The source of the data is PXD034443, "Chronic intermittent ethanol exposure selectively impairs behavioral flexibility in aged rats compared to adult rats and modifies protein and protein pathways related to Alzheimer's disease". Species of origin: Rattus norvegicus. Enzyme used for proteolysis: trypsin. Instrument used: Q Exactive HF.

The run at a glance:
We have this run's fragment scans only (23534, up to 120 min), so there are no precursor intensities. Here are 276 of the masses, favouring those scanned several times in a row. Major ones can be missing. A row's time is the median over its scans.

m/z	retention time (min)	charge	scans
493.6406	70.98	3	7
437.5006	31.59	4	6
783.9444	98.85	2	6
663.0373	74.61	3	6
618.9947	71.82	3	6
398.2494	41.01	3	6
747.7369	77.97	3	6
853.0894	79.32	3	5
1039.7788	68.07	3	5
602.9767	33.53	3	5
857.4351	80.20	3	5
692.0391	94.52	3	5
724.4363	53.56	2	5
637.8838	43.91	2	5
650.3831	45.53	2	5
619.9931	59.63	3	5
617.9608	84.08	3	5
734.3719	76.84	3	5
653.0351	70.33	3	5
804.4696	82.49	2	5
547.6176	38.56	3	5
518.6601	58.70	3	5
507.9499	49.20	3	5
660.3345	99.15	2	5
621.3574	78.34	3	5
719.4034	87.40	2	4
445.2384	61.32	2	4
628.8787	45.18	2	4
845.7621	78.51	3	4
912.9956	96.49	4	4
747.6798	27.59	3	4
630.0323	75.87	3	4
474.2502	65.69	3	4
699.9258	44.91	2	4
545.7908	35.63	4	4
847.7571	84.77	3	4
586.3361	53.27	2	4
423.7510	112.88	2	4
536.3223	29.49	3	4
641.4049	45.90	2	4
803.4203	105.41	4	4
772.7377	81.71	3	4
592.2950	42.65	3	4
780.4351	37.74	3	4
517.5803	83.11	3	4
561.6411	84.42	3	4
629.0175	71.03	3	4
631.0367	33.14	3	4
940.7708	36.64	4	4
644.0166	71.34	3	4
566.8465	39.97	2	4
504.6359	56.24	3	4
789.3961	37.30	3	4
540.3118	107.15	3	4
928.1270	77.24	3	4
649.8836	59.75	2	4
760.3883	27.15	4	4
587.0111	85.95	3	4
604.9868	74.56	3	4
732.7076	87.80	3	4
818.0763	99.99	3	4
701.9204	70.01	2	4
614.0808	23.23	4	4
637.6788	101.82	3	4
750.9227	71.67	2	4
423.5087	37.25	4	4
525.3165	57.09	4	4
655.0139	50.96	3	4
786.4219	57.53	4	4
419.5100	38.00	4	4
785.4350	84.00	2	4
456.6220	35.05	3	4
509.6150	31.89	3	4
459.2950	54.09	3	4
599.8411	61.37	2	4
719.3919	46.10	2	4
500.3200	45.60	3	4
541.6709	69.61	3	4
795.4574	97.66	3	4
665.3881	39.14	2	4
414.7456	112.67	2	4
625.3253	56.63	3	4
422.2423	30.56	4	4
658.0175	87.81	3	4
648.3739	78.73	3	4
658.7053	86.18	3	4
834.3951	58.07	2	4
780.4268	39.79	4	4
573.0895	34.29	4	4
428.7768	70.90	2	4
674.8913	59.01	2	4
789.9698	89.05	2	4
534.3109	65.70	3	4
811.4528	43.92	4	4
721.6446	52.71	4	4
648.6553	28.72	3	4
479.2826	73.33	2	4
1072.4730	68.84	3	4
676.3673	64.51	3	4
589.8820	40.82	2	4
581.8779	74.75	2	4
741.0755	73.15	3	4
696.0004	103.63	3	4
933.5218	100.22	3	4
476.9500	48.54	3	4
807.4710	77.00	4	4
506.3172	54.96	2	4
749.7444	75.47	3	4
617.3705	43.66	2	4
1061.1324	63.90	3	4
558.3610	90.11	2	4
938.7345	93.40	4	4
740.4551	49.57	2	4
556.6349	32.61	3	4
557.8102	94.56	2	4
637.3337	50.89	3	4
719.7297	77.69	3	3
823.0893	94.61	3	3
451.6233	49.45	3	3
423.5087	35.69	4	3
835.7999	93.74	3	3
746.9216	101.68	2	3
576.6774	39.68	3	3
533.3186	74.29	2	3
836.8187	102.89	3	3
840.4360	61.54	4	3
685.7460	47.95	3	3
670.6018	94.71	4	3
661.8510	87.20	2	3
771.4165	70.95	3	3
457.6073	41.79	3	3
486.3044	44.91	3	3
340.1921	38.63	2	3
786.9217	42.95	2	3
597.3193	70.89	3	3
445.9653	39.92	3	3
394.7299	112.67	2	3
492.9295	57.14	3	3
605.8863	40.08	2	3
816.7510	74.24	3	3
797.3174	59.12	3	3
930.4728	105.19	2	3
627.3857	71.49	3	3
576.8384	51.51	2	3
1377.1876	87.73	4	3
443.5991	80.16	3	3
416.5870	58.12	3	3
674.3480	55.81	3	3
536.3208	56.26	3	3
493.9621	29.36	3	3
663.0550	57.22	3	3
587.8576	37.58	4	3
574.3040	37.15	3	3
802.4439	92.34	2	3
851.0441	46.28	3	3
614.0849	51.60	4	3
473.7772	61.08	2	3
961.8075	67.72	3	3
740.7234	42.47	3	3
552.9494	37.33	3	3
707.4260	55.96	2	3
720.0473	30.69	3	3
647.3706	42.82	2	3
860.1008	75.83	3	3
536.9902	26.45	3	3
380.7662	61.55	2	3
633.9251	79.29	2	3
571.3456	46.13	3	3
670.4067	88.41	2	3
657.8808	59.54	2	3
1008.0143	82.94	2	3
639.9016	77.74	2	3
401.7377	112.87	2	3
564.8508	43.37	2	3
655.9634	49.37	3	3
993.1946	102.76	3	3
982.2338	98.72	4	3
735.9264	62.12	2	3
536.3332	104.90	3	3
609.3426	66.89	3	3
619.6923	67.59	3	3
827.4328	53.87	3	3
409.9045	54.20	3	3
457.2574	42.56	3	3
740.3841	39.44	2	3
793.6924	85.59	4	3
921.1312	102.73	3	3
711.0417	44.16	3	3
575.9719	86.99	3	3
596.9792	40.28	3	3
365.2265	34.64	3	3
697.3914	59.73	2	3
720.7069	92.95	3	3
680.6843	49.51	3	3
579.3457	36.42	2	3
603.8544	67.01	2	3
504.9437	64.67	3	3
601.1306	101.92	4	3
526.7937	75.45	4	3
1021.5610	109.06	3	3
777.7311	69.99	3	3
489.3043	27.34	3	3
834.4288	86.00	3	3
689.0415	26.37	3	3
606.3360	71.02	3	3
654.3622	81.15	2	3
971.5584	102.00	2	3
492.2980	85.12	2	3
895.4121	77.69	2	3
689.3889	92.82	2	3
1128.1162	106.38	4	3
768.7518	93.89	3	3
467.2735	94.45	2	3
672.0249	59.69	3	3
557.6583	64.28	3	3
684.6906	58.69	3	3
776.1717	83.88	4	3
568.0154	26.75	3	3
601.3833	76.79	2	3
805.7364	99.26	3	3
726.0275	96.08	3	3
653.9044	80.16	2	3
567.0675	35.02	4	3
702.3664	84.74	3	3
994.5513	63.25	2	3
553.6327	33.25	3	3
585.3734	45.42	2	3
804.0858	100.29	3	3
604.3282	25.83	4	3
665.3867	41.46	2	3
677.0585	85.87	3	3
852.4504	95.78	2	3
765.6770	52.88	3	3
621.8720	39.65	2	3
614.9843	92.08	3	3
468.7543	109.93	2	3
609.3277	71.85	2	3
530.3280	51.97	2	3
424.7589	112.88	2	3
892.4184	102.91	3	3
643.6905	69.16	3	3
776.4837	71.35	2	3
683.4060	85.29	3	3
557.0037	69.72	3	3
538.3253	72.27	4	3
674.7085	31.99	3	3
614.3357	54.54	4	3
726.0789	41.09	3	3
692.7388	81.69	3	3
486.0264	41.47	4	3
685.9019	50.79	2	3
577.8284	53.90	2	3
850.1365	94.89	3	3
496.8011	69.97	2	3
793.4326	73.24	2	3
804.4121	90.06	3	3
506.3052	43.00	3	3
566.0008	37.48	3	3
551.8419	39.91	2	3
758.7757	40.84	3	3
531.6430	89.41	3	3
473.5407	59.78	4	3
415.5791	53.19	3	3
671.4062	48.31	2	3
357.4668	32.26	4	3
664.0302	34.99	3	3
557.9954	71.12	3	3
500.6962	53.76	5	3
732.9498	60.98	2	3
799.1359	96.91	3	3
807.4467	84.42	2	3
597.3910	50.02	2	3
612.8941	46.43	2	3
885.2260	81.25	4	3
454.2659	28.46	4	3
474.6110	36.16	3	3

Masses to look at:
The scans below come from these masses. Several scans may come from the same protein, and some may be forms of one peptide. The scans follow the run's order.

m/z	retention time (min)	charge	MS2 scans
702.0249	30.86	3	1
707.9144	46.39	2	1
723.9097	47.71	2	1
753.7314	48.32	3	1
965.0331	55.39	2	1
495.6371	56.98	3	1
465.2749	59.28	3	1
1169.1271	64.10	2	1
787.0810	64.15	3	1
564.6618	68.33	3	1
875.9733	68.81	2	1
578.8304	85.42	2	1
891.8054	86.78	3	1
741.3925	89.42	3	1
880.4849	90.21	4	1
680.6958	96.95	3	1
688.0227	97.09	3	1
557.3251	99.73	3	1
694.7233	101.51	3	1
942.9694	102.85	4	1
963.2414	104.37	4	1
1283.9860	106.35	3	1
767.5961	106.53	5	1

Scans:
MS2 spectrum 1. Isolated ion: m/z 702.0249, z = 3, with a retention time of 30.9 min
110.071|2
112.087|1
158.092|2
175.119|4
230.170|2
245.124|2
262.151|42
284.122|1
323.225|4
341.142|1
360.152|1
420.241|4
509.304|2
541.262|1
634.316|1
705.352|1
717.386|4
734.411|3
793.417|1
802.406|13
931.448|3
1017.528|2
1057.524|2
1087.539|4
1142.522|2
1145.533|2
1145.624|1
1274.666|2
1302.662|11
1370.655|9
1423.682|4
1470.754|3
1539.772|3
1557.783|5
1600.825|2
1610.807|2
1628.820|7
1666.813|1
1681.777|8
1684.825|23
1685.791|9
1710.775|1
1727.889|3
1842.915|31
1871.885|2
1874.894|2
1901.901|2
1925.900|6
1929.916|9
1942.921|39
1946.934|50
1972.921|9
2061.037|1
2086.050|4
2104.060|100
First choice: [TMTpro]-DTGRPGEGVEPASAVDSR
Certainty: high, 99%
From: A-kinase anchor protein 13 (Akap13, F1M3G7)
Peak labels:
2104.060: prec
262.151: y2
1842.915: b16
1684.825: y17
802.406: y8
1302.662: b10
1370.655: y14
1628.820: b14
1557.783: b13
1087.539: y11
420.241: b1
175.119: y1
717.386: b4-NH3
734.411: b4
931.448: y9
1539.772: b13-H2O
1470.754: b12
1727.889: b15
1057.524: b8-NH3
1274.666: a10
1017.528: b7
245.124: y2-NH3
158.092: y1-NH3
1600.825: a14
1610.807: b14-H2O
284.122: PGE internal
541.262: PASAVD internal
634.316: y6
1666.813: y17-H2O
112.087: imm. R-NH3
705.352: y7
360.152: y3-NH3

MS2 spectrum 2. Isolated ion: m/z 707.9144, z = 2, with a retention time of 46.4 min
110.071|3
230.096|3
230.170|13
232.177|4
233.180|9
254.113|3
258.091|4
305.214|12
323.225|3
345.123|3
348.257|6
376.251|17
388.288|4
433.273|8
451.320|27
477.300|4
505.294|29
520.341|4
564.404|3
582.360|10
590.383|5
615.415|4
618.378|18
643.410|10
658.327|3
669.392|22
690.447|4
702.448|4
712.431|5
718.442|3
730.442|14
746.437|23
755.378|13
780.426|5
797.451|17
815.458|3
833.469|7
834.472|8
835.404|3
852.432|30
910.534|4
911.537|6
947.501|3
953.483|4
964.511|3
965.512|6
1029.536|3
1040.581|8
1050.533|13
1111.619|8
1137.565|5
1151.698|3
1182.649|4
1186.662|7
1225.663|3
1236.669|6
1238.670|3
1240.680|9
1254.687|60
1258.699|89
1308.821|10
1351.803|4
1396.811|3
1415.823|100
First choice: [TMTpro]-AEIQSMK[TMTpro]
Certainty: high, 99%
From: Guided entry of tail-anchored proteins factor 1 (Get1, Q6P6S5)
Peak labels:
505.294: b2
451.320: y1
746.437: b4
669.392: y3
618.378: b3
376.251: b1
797.451: y4
305.214: whole tag
582.360: y2
833.469: b5
348.257: a1
780.426: y4-NH3
590.383: a3
477.300: a2
910.534: y5
815.458: b5-H2O
718.442: a4
964.511: b6

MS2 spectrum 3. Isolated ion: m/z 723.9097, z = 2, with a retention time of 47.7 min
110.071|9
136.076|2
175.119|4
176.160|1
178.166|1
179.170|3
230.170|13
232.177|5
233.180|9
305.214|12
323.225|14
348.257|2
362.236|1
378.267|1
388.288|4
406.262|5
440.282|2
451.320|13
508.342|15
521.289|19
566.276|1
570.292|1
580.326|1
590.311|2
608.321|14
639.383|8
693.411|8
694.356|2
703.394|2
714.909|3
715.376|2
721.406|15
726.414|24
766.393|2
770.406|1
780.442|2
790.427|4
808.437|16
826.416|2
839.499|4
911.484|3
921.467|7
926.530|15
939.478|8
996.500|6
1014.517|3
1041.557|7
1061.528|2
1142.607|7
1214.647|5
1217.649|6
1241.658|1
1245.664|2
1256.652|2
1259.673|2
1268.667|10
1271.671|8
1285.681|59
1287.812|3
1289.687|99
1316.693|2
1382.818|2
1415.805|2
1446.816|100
First choice: [TMTpro]-TDSISMGK[TMTpro]
Certainty: high, 99%
From: Optineurin (Optn, Q8R5M4)
Peak labels:
1446.816: prec
726.414: y4
521.289: b2
808.437: b5
926.530: y6
721.406: b4
508.342: y2
608.321: b3
451.320: y1
305.214: whole tag
639.383: y3
939.478: b6
693.411: a4
1041.557: y7
921.467: b6-H2O
996.500: b7
406.262: b1
790.427: b5-H2O
839.499: y5
911.484: a6
714.909: prec-H2O++
703.394: b4-H2O
590.311: b3-H2O
780.442: a5
580.326: a3
378.267: a1

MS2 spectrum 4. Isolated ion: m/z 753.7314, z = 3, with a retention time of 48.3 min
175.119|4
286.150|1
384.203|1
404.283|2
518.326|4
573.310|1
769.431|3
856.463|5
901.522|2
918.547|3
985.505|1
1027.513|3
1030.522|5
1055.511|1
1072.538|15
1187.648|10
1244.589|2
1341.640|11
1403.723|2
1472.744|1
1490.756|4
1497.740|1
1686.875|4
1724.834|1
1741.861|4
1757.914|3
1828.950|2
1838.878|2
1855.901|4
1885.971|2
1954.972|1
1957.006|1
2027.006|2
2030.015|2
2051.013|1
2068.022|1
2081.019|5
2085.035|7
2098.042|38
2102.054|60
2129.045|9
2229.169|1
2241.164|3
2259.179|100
First choice: [TMTpro]-VNPFRPGDSESPVAAGAQR
Certainty: high, 99%
From: Zyxin (Zyx, D4A7U1)
Peak labels:
2259.179: prec
1072.538: y11
1341.640: y14
1187.648: b8
856.463: y9
518.326: b2
1855.901: y18
1686.875: b13
1490.756: b11
175.119: y1
1741.861: y17
769.431: y8
918.547: b5
1757.914: b14
1885.971: b16
1403.723: b10
1838.878: y18-NH3
901.522: b5-NH3
1828.950: b15
1244.589: y13
404.283: b1
1472.744: b11-H2O
1957.006: b17
1055.511: y11-NH3
1724.834: y17-NH3
286.150: y2-NH3
573.310: y6
1497.740: y15
985.505: y10

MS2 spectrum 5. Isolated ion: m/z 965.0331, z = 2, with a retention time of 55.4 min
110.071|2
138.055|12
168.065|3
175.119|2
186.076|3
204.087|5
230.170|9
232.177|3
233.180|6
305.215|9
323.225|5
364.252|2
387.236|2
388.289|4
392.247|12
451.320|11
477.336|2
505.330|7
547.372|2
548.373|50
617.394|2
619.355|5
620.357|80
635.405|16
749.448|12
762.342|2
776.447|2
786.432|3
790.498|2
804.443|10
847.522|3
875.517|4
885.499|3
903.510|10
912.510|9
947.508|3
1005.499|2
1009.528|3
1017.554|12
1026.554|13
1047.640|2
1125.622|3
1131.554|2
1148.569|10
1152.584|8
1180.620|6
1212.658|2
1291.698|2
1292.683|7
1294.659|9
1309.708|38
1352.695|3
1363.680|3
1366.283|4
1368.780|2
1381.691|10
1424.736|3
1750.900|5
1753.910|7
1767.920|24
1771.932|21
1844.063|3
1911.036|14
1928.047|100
First choice: [TMTpro]-SLDPSVNYNSPK[TMTpro]
Certainty: high, 99%
From: Disks large-associated protein 2 (Dlgap2, P97837)
Peak labels:
620.357: b3
548.373: y2
1309.708: y9
635.405: y3
1026.554: y6
749.448: y4
1017.554: b7
392.247: b1
451.320: y1
804.443: b5
1381.691: b10
903.510: b6
912.510: y5
1294.659: b9
305.215: whole tag
1292.683: y9-NH3
505.330: b2
1180.620: b8
875.517: a6
1125.622: y7
1363.680: b10-H2O
1424.736: y10
786.432: b5-H2O
885.499: b6-H2O
1009.528: y6-NH3
1291.698: y9-H2O
776.447: a5
617.394: y3-H2O
477.336: a2
1212.658: y8
364.252: a1

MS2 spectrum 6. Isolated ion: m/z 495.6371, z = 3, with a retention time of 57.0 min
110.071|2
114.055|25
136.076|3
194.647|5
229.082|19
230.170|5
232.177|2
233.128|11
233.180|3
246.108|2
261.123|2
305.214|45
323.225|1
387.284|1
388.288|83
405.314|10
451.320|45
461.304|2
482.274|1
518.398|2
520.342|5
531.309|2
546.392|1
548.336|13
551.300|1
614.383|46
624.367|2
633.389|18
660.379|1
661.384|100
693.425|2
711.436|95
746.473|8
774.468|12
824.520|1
First choice: [Acetyl]-ADK[TMTpro]LPYK[TMTpro]
Certainty: high, 99%
From: Adenosylhomocysteinase (Ahcy, P10760)
Peak labels:
661.384: b3
711.436: y3
614.383: y2
451.320: y1
305.214: whole tag
114.055: b1
229.082: b2
633.389: a3
548.336: DK[TMTpro] internal
774.468: b4
233.128: PY-CO internal
746.473: a4
520.342: DK[TMTpro]-CO internal
136.076: imm. Y
261.123: PY internal
518.398: K[TMTpro]L-CO internal
693.425: y3-H2O
546.392: K[TMTpro]L internal
824.520: y4

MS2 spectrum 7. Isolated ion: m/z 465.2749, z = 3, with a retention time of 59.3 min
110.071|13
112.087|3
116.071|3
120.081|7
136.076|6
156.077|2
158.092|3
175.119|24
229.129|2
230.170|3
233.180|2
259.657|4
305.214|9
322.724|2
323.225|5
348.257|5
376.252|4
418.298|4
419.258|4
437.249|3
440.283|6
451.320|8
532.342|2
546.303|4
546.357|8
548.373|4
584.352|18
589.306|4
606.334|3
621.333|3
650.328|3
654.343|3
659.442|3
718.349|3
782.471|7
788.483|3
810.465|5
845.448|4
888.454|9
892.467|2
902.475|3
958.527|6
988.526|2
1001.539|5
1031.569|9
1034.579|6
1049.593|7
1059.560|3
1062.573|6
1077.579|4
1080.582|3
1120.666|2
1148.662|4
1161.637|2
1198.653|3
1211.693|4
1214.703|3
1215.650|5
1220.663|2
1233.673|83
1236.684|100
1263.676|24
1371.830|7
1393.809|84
First choice: [TMTpro]-ALGIEPAAVAR with a sodium ion in place of a proton (+21.982 Da) (unlocalised)
Certainty: fairly high, 90%
From: Immunity-related GTPase Q (Irgq, A0ABK0M2S5)
Peak labels:
1393.809: prec
175.119: y1
584.352: y6
305.214: whole tag
888.454: y9-NH3
546.357: b3
1049.593: b8
782.471: a5
810.465: b5
348.257: a1
1001.539: y10-NH3
376.252: b1
1148.662: b9
158.092: y1-NH3
112.087: imm. R-NH3
718.349: y7-NH3
659.442: b4
1120.666: a9
229.129: y2-NH3

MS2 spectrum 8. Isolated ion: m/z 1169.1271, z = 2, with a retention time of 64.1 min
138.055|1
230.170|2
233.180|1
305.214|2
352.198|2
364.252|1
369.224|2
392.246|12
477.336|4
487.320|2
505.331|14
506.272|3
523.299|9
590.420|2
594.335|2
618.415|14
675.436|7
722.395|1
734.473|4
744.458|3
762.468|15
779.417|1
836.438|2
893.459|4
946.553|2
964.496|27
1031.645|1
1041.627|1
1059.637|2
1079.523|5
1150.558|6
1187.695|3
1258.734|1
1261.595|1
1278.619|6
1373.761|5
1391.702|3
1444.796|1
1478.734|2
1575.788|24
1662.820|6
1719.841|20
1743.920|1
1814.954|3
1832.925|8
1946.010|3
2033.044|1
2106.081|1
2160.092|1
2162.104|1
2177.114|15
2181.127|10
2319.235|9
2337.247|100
First choice: [TMTpro]-SIIGSPSLQADAGGGGAAPGPPR
Certainty: high, 99%
From: Isoform 5 of Ras/Rap GTPase-activating protein SynGAP (Syngap1, Q9QUH6-5) (or a close relative)
Peak labels:
2337.247: prec
964.496: y12
1575.788: y18
1719.841: y20
762.468: b5
618.415: b3
505.331: b2
392.246: b1
523.299: y5
1832.925: y21
675.436: b4
1150.558: y14
1278.619: y15
1662.820: y19
1079.523: y13
1373.761: b11
893.459: y11
734.473: a5
477.336: a2
506.272: y5-NH3
1391.702: y16
1946.010: y22
1187.695: b9
1814.954: b18
744.458: b5-H2O
590.420: a3
1059.637: b8
946.553: b7
1478.734: y17
352.198: y3-NH3
487.320: b2-H2O
594.335: y6
305.214: whole tag
369.224: y3
836.438: y10
779.417: y9
1258.734: b10
1261.595: y15-NH3
722.395: y8
1743.920: b17
1444.796: b12
1041.627: b8-H2O
1031.645: a8
364.252: a1

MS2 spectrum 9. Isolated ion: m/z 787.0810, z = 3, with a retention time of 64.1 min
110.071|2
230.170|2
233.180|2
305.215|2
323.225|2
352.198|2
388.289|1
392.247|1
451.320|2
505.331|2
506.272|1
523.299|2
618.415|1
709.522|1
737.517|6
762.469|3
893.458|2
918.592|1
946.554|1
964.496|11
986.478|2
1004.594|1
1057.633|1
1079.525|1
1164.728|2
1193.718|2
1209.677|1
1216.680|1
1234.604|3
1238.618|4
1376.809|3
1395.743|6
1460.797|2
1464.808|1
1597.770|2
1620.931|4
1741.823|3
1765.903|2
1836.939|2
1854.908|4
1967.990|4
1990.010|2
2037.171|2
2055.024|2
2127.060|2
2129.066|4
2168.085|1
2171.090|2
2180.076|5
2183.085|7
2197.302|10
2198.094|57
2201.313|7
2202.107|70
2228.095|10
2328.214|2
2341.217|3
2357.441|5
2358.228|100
First choice: no peptide assigned

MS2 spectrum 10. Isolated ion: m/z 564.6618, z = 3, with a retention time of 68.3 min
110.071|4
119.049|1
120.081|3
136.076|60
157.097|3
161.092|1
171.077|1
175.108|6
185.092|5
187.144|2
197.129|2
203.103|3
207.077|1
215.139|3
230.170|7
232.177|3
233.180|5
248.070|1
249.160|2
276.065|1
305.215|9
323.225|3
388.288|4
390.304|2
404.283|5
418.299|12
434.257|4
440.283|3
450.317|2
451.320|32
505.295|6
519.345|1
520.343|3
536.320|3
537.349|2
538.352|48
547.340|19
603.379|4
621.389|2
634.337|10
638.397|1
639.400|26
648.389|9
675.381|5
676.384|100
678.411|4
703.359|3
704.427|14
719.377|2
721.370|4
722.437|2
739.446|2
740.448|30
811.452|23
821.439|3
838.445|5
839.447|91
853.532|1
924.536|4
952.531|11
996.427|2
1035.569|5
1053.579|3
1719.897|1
First choice: [TMTpro]-LEEYITTSK[TMTpro]
Certainty: high, 99%
From: Structural maintenance of chromosomes protein 1A (Smc1a, Q9Z1M9)
Peak labels:
676.384: b3
839.447: b4
136.076: imm. Y
538.352: y2
451.320: y1
740.448: y4
639.400: y3
811.452: a4
547.340: b2
418.299: b1
952.531: b5
305.215: whole tag
648.389: a3
175.108: TT-CO internal
185.092: TT-H2O internal
1035.569: b6-H2O
924.536: a5
203.103: TT internal
1053.579: b6
821.439: b4-H2O
520.343: y2-H2O
215.139: IT internal
197.129: IT-H2O internal
390.304: a1
621.389: y3-H2O
722.437: y4-H2O
187.144: IT-CO internal
519.345: a2
853.532: y5

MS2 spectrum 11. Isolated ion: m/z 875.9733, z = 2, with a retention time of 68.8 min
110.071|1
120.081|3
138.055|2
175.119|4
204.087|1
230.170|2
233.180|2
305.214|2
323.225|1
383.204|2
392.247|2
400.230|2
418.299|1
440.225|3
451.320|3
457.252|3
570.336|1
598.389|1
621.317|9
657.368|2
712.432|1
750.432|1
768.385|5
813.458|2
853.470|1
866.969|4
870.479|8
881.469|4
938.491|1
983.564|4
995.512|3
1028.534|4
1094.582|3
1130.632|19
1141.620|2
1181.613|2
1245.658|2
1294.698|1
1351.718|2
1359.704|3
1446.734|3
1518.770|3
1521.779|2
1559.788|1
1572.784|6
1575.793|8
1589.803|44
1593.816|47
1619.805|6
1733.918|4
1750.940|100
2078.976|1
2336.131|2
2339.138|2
First choice: [TMTpro]-SNDFIGGVSLGPGAR
Certainty: high, 99%
From: Double C2-like domain-containing protein alpha (Doc2a, P70611)
Peak labels:
1750.940: prec
1130.632: y12
621.317: b3
870.479: y10
768.385: b4
881.469: b5
983.564: y11
175.119: y1
866.969: prec-H2O++
1094.582: b8
1359.704: y14
440.225: y5-NH3
995.512: b7
120.081: imm. F
457.252: y5
1245.658: y13
392.247: b1
383.204: y4-NH3
305.214: whole tag
1181.613: b9
657.368: y7
813.458: y9
400.230: y4
1351.718: b11
938.491: b6
570.336: y6
853.470: a5
1294.698: b10

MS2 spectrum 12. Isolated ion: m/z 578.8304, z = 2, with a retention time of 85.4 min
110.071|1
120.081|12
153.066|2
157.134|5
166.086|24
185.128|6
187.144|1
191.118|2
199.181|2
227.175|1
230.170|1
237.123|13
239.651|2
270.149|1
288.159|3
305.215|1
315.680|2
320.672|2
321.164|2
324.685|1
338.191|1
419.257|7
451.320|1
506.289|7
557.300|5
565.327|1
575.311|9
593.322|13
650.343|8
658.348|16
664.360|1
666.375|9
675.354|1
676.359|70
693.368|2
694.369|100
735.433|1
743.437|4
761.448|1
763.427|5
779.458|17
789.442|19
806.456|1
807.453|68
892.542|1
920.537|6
First choice: [TMTpro]-NSSTIIAF
Certainty: high, 99%
From: Aspartyl aminopeptidase (Dnpep, A6JW17)
Peak labels:
694.369: b4
676.359: b4-H2O
807.453: b5
166.086: y1
789.442: b5-H2O
779.458: a5
593.322: b3
237.123: y2
120.081: imm. F
666.375: a4
575.311: b3-H2O
506.289: b2
419.257: b1
185.128: IA internal
920.537: b6
157.134: IA-CO internal
199.181: II-CO internal
565.327: a3
305.215: whole tag
227.175: II internal
892.542: a6

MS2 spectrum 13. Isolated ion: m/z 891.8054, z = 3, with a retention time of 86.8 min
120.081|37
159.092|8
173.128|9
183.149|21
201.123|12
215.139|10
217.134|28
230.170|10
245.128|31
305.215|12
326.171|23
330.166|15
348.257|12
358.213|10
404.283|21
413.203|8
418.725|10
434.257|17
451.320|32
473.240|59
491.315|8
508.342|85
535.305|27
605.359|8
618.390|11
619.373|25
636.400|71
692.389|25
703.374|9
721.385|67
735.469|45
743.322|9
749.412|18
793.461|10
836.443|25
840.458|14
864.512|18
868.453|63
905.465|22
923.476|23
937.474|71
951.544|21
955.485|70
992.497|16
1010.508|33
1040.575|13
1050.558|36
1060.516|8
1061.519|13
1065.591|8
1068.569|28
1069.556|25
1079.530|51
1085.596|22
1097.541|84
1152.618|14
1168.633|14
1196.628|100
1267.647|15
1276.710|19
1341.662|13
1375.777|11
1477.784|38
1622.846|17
First choice: [TMTpro]-ETWFSLQPIDSNSEVQGK[TMTpro]
Certainty: high, 99%
From: Ras GTPase-activating protein 2 (Rasa2, Q63713)
Peak labels:
1196.628: b7
508.342: y2
636.400: y3
937.474: b5-H2O
955.485: b5
721.385: b3
868.453: b4
735.469: y4
1477.784: y11
120.081: imm. F
1050.558: b6-H2O
451.320: y1
1068.569: b6
535.305: b2
619.373: y3-NH3
326.171: PID internal
951.544: y6
864.512: y5
434.257: b1
1267.647: y9
840.458: a4
1168.633: a7
1152.618: y8
1040.575: a6
201.123: SL internal
305.215: whole tag
618.390: y3-H2O
173.128: SL-CO internal
703.374: b3-H2O
491.315: y2-NH3
413.203: PIDS internal
159.092: imm. W
1065.591: y7

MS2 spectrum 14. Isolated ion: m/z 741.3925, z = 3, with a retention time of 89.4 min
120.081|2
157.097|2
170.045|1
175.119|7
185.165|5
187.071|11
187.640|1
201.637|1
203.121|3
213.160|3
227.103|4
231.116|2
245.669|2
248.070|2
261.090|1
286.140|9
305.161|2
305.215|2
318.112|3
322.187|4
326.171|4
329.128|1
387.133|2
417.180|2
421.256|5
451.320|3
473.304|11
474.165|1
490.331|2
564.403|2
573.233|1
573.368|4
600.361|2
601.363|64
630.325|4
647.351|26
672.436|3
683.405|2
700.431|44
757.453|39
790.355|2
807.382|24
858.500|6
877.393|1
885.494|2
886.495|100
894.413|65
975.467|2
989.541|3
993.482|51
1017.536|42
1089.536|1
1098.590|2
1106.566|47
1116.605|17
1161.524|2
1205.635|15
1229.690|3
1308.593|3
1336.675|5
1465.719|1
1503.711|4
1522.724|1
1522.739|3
First choice: no peptide assigned

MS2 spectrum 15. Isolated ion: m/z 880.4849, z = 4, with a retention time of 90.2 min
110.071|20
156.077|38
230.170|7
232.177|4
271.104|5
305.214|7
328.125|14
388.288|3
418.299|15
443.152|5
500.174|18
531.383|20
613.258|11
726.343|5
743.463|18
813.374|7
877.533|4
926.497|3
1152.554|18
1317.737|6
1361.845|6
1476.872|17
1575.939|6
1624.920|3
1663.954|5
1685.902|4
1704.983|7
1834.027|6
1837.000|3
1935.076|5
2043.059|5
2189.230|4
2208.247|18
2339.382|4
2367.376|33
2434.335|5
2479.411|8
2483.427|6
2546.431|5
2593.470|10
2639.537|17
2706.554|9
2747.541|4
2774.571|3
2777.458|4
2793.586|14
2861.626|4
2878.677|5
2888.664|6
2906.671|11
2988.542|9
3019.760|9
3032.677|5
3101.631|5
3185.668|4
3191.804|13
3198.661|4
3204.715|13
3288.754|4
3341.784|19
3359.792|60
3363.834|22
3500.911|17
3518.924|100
First choice: [TMTpro]-LLPDWK[TMTpro]DVEETK[TMTpro]PELSLLGDGDH
Certainty: high, 99%
From: Isoamyl acetate-hydrolyzing esterase 1 homolog (Iah1, Q711G3)
Peak labels:
3518.924: prec
156.077: y1
2367.376: b12
3363.834: b22
110.071: imm. H
531.383: b2
500.174: y5
743.463: b4
1152.554: y11
1476.872: b7
418.299: b1
328.125: y3
2793.586: b16
3191.804: b20
2906.671: b17
613.258: y6
2593.470: b14
2988.542: y21
2706.554: b15
3019.760: b18
813.374: y8
305.214: whole tag
1704.983: b9
2888.664: b17-H2O
1834.027: b10
1575.939: b8
1361.845: b6
271.104: y2
2043.059: y16
443.152: y4
2878.677: a17
726.343: y7
1935.076: b11
3101.631: y22
2339.382: a12
1685.902: y13
1624.920: b21++

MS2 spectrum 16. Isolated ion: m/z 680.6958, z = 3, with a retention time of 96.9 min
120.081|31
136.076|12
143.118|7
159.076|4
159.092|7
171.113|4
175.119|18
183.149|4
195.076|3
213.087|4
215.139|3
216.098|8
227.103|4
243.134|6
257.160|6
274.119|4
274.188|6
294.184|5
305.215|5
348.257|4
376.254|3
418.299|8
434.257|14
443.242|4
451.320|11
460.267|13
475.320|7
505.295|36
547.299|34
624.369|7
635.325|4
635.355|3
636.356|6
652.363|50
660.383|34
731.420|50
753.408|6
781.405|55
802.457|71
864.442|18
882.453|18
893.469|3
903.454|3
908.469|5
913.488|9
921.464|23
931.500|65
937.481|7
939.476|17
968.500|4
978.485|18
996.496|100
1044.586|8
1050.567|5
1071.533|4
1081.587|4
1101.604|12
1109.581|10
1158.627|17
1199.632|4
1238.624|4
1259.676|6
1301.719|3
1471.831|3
First choice: [TMTpro]-EAFETGGLEAALSWVR
Certainty: high, 99%
From: Immunity-related GTPase Q (Irgq, A0ABK0M2S5)
Peak labels:
996.496: b7
802.457: y7
931.500: y8
781.405: b4
731.420: y6
652.363: b3
505.295: b2
547.299: y4
660.383: y5
120.081: imm. F
921.464: b6-H2O
864.442: b5-H2O
882.453: b5
978.485: b7-H2O
175.119: y1
939.476: b6
1158.627: y11
434.257: b1
460.267: y3
1101.604: y10
1109.581: b8
913.488: y8-H2O
216.098: TGG internal
1044.586: y9
143.118: GL-CO internal
159.092: imm. W
624.369: a3
243.134: LE internal
257.160: y2-NH3
1259.676: y12
753.408: a4
274.188: y2
305.215: whole tag
171.113: GL internal
274.119: SW internal
159.076: TG internal
1081.587: a8
443.242: y3-NH3
968.500: a7
1238.624: b9
215.139: LE-CO internal

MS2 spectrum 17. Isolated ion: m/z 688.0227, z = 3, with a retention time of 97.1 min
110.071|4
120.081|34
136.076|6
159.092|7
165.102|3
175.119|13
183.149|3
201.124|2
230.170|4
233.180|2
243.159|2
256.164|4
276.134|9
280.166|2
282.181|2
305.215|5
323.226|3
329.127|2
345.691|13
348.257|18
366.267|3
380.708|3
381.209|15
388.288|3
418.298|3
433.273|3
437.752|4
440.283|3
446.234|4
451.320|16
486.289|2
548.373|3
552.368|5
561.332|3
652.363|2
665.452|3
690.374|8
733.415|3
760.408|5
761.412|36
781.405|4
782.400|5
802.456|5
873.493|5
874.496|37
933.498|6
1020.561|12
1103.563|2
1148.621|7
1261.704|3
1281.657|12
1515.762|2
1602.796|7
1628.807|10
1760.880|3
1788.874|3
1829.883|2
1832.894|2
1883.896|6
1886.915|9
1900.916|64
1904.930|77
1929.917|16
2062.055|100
First choice: [TMTpro]-EAFETGGLEAALSWVR and a sodium ion in place of a proton (+21.982 Da), position not fixed by the fragments
Certainty: low, 40%
Other contenders: another sequence or form - low, 60%
From: Immunity-related GTPase Q (Irgq, A0ABK0M2S5), if the peptide is right
Peak labels:
2062.055: prec
120.081: imm. F
175.119: y1
1281.657: y12
1628.807: y15
159.092: imm. W
1602.796: b13
305.215: whole tag
802.456: y7
781.405: b4
1788.874: b14
1760.880: a14
652.363: b3
1515.762: b12

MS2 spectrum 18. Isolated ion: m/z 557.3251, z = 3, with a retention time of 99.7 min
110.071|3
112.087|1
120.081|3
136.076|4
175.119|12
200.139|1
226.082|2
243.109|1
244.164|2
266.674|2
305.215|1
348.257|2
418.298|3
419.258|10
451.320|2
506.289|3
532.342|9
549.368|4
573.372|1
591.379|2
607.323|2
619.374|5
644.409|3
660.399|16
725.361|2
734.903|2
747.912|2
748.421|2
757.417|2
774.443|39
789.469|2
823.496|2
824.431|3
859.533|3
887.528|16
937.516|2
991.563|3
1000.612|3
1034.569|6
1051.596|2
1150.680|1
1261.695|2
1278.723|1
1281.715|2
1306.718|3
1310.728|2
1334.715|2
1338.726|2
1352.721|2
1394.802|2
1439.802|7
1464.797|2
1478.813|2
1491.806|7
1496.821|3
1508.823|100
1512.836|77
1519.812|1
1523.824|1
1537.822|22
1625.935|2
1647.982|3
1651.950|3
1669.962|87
First choice: [TMTpro]-NTPLFLQYLTR
Certainty: medium, 65%
Other contenders: another sequence or form - very low, 35%
From: Cytosolic endo-beta-N-acetylglucosaminidase (Engase, A6HL61), if the peptide is right
Peak labels:
1669.962: prec
175.119: y1
419.258: b1
136.076: imm. Y
120.081: imm. F
1281.715: b8
1478.813: b10-NH3
1394.802: b9
112.087: imm. R-NH3
305.215: whole tag

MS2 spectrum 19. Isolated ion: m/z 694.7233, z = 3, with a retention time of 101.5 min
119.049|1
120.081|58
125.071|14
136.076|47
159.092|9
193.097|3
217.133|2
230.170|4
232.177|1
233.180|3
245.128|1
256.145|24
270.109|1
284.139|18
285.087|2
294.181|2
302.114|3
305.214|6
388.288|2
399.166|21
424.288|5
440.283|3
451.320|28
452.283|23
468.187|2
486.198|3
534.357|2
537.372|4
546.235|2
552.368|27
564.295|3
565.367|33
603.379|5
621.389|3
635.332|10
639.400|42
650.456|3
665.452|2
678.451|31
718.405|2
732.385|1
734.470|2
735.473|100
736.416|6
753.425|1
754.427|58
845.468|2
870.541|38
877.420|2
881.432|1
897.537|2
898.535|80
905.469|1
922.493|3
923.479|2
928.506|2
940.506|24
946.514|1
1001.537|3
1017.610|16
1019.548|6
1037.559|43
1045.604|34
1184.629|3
First choice: [TMTpro]-FLLGYFPWDSTK[TMTpro]
Certainty: high, 99%
From: TBC1 domain family, member 15 (Tbc1d15, F7EZ89)
Peak labels:
735.473: b4
898.535: b5
120.081: imm. F
754.427: y4
136.076: imm. Y
1037.559: y6
639.400: y3
870.541: a5
1045.604: b6
565.367: b2
678.451: b3
451.320: y1
552.368: y2
940.506: y5
256.145: PW-CO internal
452.283: b1
399.166: PWD internal
284.139: PW internal
1017.610: a6
159.092: imm. W
1019.548: y6-H2O
736.416: y4-H2O
305.214: whole tag
424.288: a1
537.372: a2
922.493: y5-H2O
650.456: a3
486.198: PWDS internal
302.114: WD internal
1184.629: y7
621.389: y3-H2O
923.479: y5-NH3
217.133: FP-CO internal
546.235: FPWD internal
534.357: y2-H2O
245.128: FP internal

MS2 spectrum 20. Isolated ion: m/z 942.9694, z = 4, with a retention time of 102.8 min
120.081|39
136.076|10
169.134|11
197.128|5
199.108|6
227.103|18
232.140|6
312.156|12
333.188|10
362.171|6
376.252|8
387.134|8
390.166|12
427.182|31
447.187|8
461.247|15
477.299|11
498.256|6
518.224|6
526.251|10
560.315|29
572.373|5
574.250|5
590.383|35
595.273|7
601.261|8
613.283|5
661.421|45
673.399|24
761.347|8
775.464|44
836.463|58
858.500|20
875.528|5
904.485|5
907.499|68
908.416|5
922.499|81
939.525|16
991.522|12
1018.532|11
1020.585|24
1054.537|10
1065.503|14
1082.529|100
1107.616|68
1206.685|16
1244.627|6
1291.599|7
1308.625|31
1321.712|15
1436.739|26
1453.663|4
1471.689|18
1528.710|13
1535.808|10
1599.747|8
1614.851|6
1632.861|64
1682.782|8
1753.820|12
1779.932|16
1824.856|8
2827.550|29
First choice: [TMTpro]-ATIANM[Oxidation]C[Carbamidomethyl]PEYGATAAFFPVDDVSIAYLVQTGR
Certainty: high, 99%
From: Cytoplasmic aconitate hydratase (Aco1, Q63270)
Peak labels:
1082.529: b7
922.499: b6
907.499: y8
1107.616: y10
1632.861: y15
836.463: y7
661.421: b4
775.464: b5
120.081: imm. F
590.383: b3
427.182: PVDD internal
1308.625: b9
560.315: y5
1436.739: y13
1020.585: y9
673.399: y6
858.500: b6-CH4SO
1471.689: b10
227.103: PE internal
1779.932: y16
1206.685: y11
461.247: y4
1321.712: y12
1065.503: b7-NH3
1528.710: b11
1753.820: b14-H2O
312.156: PVD internal
390.166: PEY internal
477.299: b2
1018.532: b7-CH4SO
169.134: PV-CO internal
1535.808: y14
1054.537: a7
333.188: y3
136.076: imm. Y
526.251: PVDDV internal
1599.747: b12
1682.782: b13-H2O
1824.856: b15-H2O
387.134: C[Carbamidomethyl]PE internal
376.252: b1
447.187: PEYG internal
1291.599: b9-NH3
199.108: PE-CO internal
518.224: PEYGA internal
1614.851: y15-H2O
1244.627: b9-CH4SO
232.140: y2
197.128: PV internal
904.485: b6-H2O
613.283: PVDDVS internal
572.373: b3-H2O

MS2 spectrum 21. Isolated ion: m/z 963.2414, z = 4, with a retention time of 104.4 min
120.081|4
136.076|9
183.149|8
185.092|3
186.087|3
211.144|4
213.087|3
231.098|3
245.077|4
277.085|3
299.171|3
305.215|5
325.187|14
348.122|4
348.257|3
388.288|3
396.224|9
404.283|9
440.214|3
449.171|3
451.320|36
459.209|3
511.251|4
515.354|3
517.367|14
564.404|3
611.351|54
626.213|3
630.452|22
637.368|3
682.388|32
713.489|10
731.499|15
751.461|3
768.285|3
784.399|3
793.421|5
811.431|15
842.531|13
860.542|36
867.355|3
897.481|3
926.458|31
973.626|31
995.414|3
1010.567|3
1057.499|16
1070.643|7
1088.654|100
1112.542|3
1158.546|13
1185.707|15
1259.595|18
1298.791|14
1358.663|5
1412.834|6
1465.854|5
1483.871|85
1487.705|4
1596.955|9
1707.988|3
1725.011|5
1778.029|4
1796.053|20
First choice: [TMTpro]-VIITEIDPINALQAAM[Oxidation]EGYEVTTMDEAC[Carbamidomethyl]K[TMTpro]
Certainty: high, 99%
From: Adenosylhomocysteinase (Ahcy, P10760)
Peak labels:
1088.654: b7
1483.871: b11
611.351: y2
451.320: y1
860.542: b5
682.388: y3
973.626: b6
926.458: y5
630.452: b3
1796.053: b14
1259.595: y8
1057.499: y6
731.499: b4
811.431: y4
1185.707: b8
1298.791: b9
325.187: PIN internal
517.367: b2
842.531: b5-H2O
1158.546: y7
713.489: b4-H2O
404.283: b1
136.076: imm. Y
1596.955: b12
396.224: PINA internal
183.149: PI-CO internal
1070.643: b7-H2O
1412.834: b10
1358.663: y9
793.421: y4-H2O
1725.011: b13
305.215: whole tag
1465.854: b11-H2O
348.122: AM[Oxidation]E internal
1487.705: y10
211.144: PI internal
245.077: DE internal
1778.029: b14-H2O
637.368: PINALQ internal
277.085: M[Oxidation]E internal
459.209: TEID internal
185.092: DP-CO internal
449.171: TTMD internal
440.214: DPIN internal
231.098: TE internal
299.171: INA internal
186.087: NA internal
213.087: DP internal
1707.988: b13-NH3

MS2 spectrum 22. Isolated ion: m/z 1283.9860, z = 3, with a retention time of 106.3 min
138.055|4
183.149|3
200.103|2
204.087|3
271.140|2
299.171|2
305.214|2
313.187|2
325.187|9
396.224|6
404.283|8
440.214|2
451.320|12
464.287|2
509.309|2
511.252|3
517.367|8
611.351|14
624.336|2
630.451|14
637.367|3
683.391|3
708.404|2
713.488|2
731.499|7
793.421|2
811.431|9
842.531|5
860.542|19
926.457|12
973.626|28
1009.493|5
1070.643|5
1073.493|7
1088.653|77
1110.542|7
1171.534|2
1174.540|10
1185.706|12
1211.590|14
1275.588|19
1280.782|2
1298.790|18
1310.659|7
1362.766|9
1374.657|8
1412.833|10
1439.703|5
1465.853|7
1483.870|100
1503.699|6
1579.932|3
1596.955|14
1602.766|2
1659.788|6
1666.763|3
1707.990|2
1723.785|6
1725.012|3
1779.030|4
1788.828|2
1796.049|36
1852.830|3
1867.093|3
The same neutral mass as scan 21, at another charge, but 2 min later. A modification may sit on another residue here, which would move the fragments between the two sites. The peaks in common include that scan's b11, b12, b13, b14, y1, y2, y4 and y5.
First choice: [TMTpro]-VIITEIDPINALQAAMEGYEVTTM[Oxidation]DEAC[Carbamidomethyl]K[TMTpro]
Certainty: high, 99%
From: Adenosylhomocysteinase (Ahcy, P10760)
Peak labels:
1483.870: b11
1088.653: b7
1796.049: b14
973.626: b6
860.542: b5
1275.588: y8
1298.790: b9
630.451: b3
611.351: y2
1211.590: y8-CH4SO
1596.955: b12
926.457: y5
1185.706: b8
451.320: y1
1412.833: b10
1174.540: y7
811.431: y4
325.187: PIN internal
404.283: b1
1374.657: y9
517.367: b2
1110.542: y7-CH4SO
1073.493: y6
1465.853: b11-H2O
731.499: b4
1310.659: y9-CH4SO
1723.785: y12
1503.699: y10
396.224: PINA internal
1659.788: y12-CH4SO
1009.493: y6-CH4SO
842.531: b5-H2O
1439.703: y10-CH4SO
1070.643: b7-H2O
1779.030: b14-NH3
1725.012: b13
637.367: PINALQ internal
1867.093: b15
1579.932: b12-NH3
1852.830: y13
1666.763: y11
313.187: ALQ internal
1707.990: b13-NH3
440.214: DPIN internal
305.214: whole tag
299.171: INA internal
793.421: y4-H2O
200.103: QA internal
1788.828: y13-CH4SO
271.140: QAA internal
713.488: b4-H2O
1602.766: y11-CH4SO
509.309: PINAL internal
1280.782: b9-H2O

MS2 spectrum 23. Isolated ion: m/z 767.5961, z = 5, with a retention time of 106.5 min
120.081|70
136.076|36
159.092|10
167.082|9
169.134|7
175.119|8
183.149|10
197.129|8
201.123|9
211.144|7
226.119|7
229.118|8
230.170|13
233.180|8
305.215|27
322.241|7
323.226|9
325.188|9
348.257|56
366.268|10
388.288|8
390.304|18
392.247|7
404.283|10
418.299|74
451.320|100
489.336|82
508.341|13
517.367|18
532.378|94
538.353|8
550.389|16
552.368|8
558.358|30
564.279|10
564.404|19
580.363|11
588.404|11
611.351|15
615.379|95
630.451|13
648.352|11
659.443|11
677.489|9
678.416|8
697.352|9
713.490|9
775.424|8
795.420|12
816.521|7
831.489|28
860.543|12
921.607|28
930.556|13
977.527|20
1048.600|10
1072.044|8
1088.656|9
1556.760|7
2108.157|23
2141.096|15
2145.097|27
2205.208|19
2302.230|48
Compared with scan 22, this peptide measures about 15.99 Da lighter. Shared peaks include that scan's b1, b2, b3, b5, b7, y1 and y2.
First choice: [TMTpro]-VIITEIDPINALQAAMEGYEVTTMDEAC[Carbamidomethyl]K[TMTpro]
Certainty: fairly high, 90%
From: Adenosylhomocysteinase (Ahcy, P10760)
Peak labels:
451.320: y1
136.076: imm. Y
305.215: whole tag
517.367: b2
611.351: y2
630.451: b3
860.543: b5
404.283: b1
1088.656: b7
713.490: b4-H2O

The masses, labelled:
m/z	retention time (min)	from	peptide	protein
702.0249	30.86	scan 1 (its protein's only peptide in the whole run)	[TMTpro]-DTGRPGEGVEPASAVDSR	Akap13 (rests on one peptide)
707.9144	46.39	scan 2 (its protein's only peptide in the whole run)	[TMTpro]-AEIQSMK[TMTpro]	Get1 (rests on one peptide)
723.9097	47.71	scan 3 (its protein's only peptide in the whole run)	[TMTpro]-TDSISMGK[TMTpro]	Optn (rests on one peptide)
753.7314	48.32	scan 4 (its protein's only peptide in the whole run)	[TMTpro]-VNPFRPGDSESPVAAGAQR	Zyx (rests on one peptide)
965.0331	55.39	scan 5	[TMTpro]-SLDPSVNYNSPK[TMTpro]	Dlgap2
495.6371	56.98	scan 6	[Acetyl]-ADK[TMTpro]LPYK[TMTpro]	Ahcy
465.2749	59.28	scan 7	[TMTpro]-ALGIEPAAVAR and a sodium ion in place of a proton (+21.982 Da), position not fixed by the fragments	Irgq
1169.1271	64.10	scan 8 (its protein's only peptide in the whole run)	[TMTpro]-SIIGSPSLQADAGGGGAAPGPPR	Syngap1 (or a close relative) (rests on one peptide)
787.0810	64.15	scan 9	unknown	-
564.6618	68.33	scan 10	[TMTpro]-LEEYITTSK[TMTpro]	Smc1a
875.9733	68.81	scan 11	[TMTpro]-SNDFIGGVSLGPGAR	Doc2a
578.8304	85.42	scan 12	[TMTpro]-NSSTIIAF	Dnpep
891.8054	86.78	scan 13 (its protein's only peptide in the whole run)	[TMTpro]-ETWFSLQPIDSNSEVQGK[TMTpro]	Rasa2 (rests on one peptide)
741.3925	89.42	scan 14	unknown	-
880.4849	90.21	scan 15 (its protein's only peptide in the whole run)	[TMTpro]-LLPDWK[TMTpro]DVEETK[TMTpro]PELSLLGDGDH	Iah1 (rests on one peptide)
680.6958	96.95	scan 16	[TMTpro]-EAFETGGLEAALSWVR	Irgq
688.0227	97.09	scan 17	[TMTpro]-EAFETGGLEAALSWVR and a sodium ion in place of a proton (+21.982 Da), position not fixed by the fragments (only a guess)	Irgq, if the peptide is right
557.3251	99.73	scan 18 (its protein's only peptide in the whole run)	[TMTpro]-NTPLFLQYLTR (uncertain)	Engase, if the peptide is right (rests on one peptide)
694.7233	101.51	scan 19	[TMTpro]-FLLGYFPWDSTK[TMTpro]	Tbc1d15
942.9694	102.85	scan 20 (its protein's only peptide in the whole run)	[TMTpro]-ATIANM[Oxidation]C[Carbamidomethyl]PEYGATAAFFPVDDVSIAYLVQTGR	Aco1 (rests on one peptide)
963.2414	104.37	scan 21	[TMTpro]-VIITEIDPINALQAAM[Oxidation]EGYEVTTMDEAC[Carbamidomethyl]K[TMTpro]	Ahcy
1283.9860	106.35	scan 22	[TMTpro]-VIITEIDPINALQAAMEGYEVTTM[Oxidation]DEAC[Carbamidomethyl]K[TMTpro]	Ahcy
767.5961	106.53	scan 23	[TMTpro]-VIITEIDPINALQAAMEGYEVTTMDEAC[Carbamidomethyl]K[TMTpro]	Ahcy

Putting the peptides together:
- Scans 6, 21, 22 and 23: 2 peptides of Adenosylhomocysteinase (Ahcy, P10760). These scans cover residues 2-8 and 239-267 of its 432 residues.
- Scans 7 and 16: 2 peptides of Immunity-related GTPase Q (Irgq, A0ABK0M2S5). These scans cover residues 319-334 and 599-609 of its 703 residues. Scan 17 may belong here too.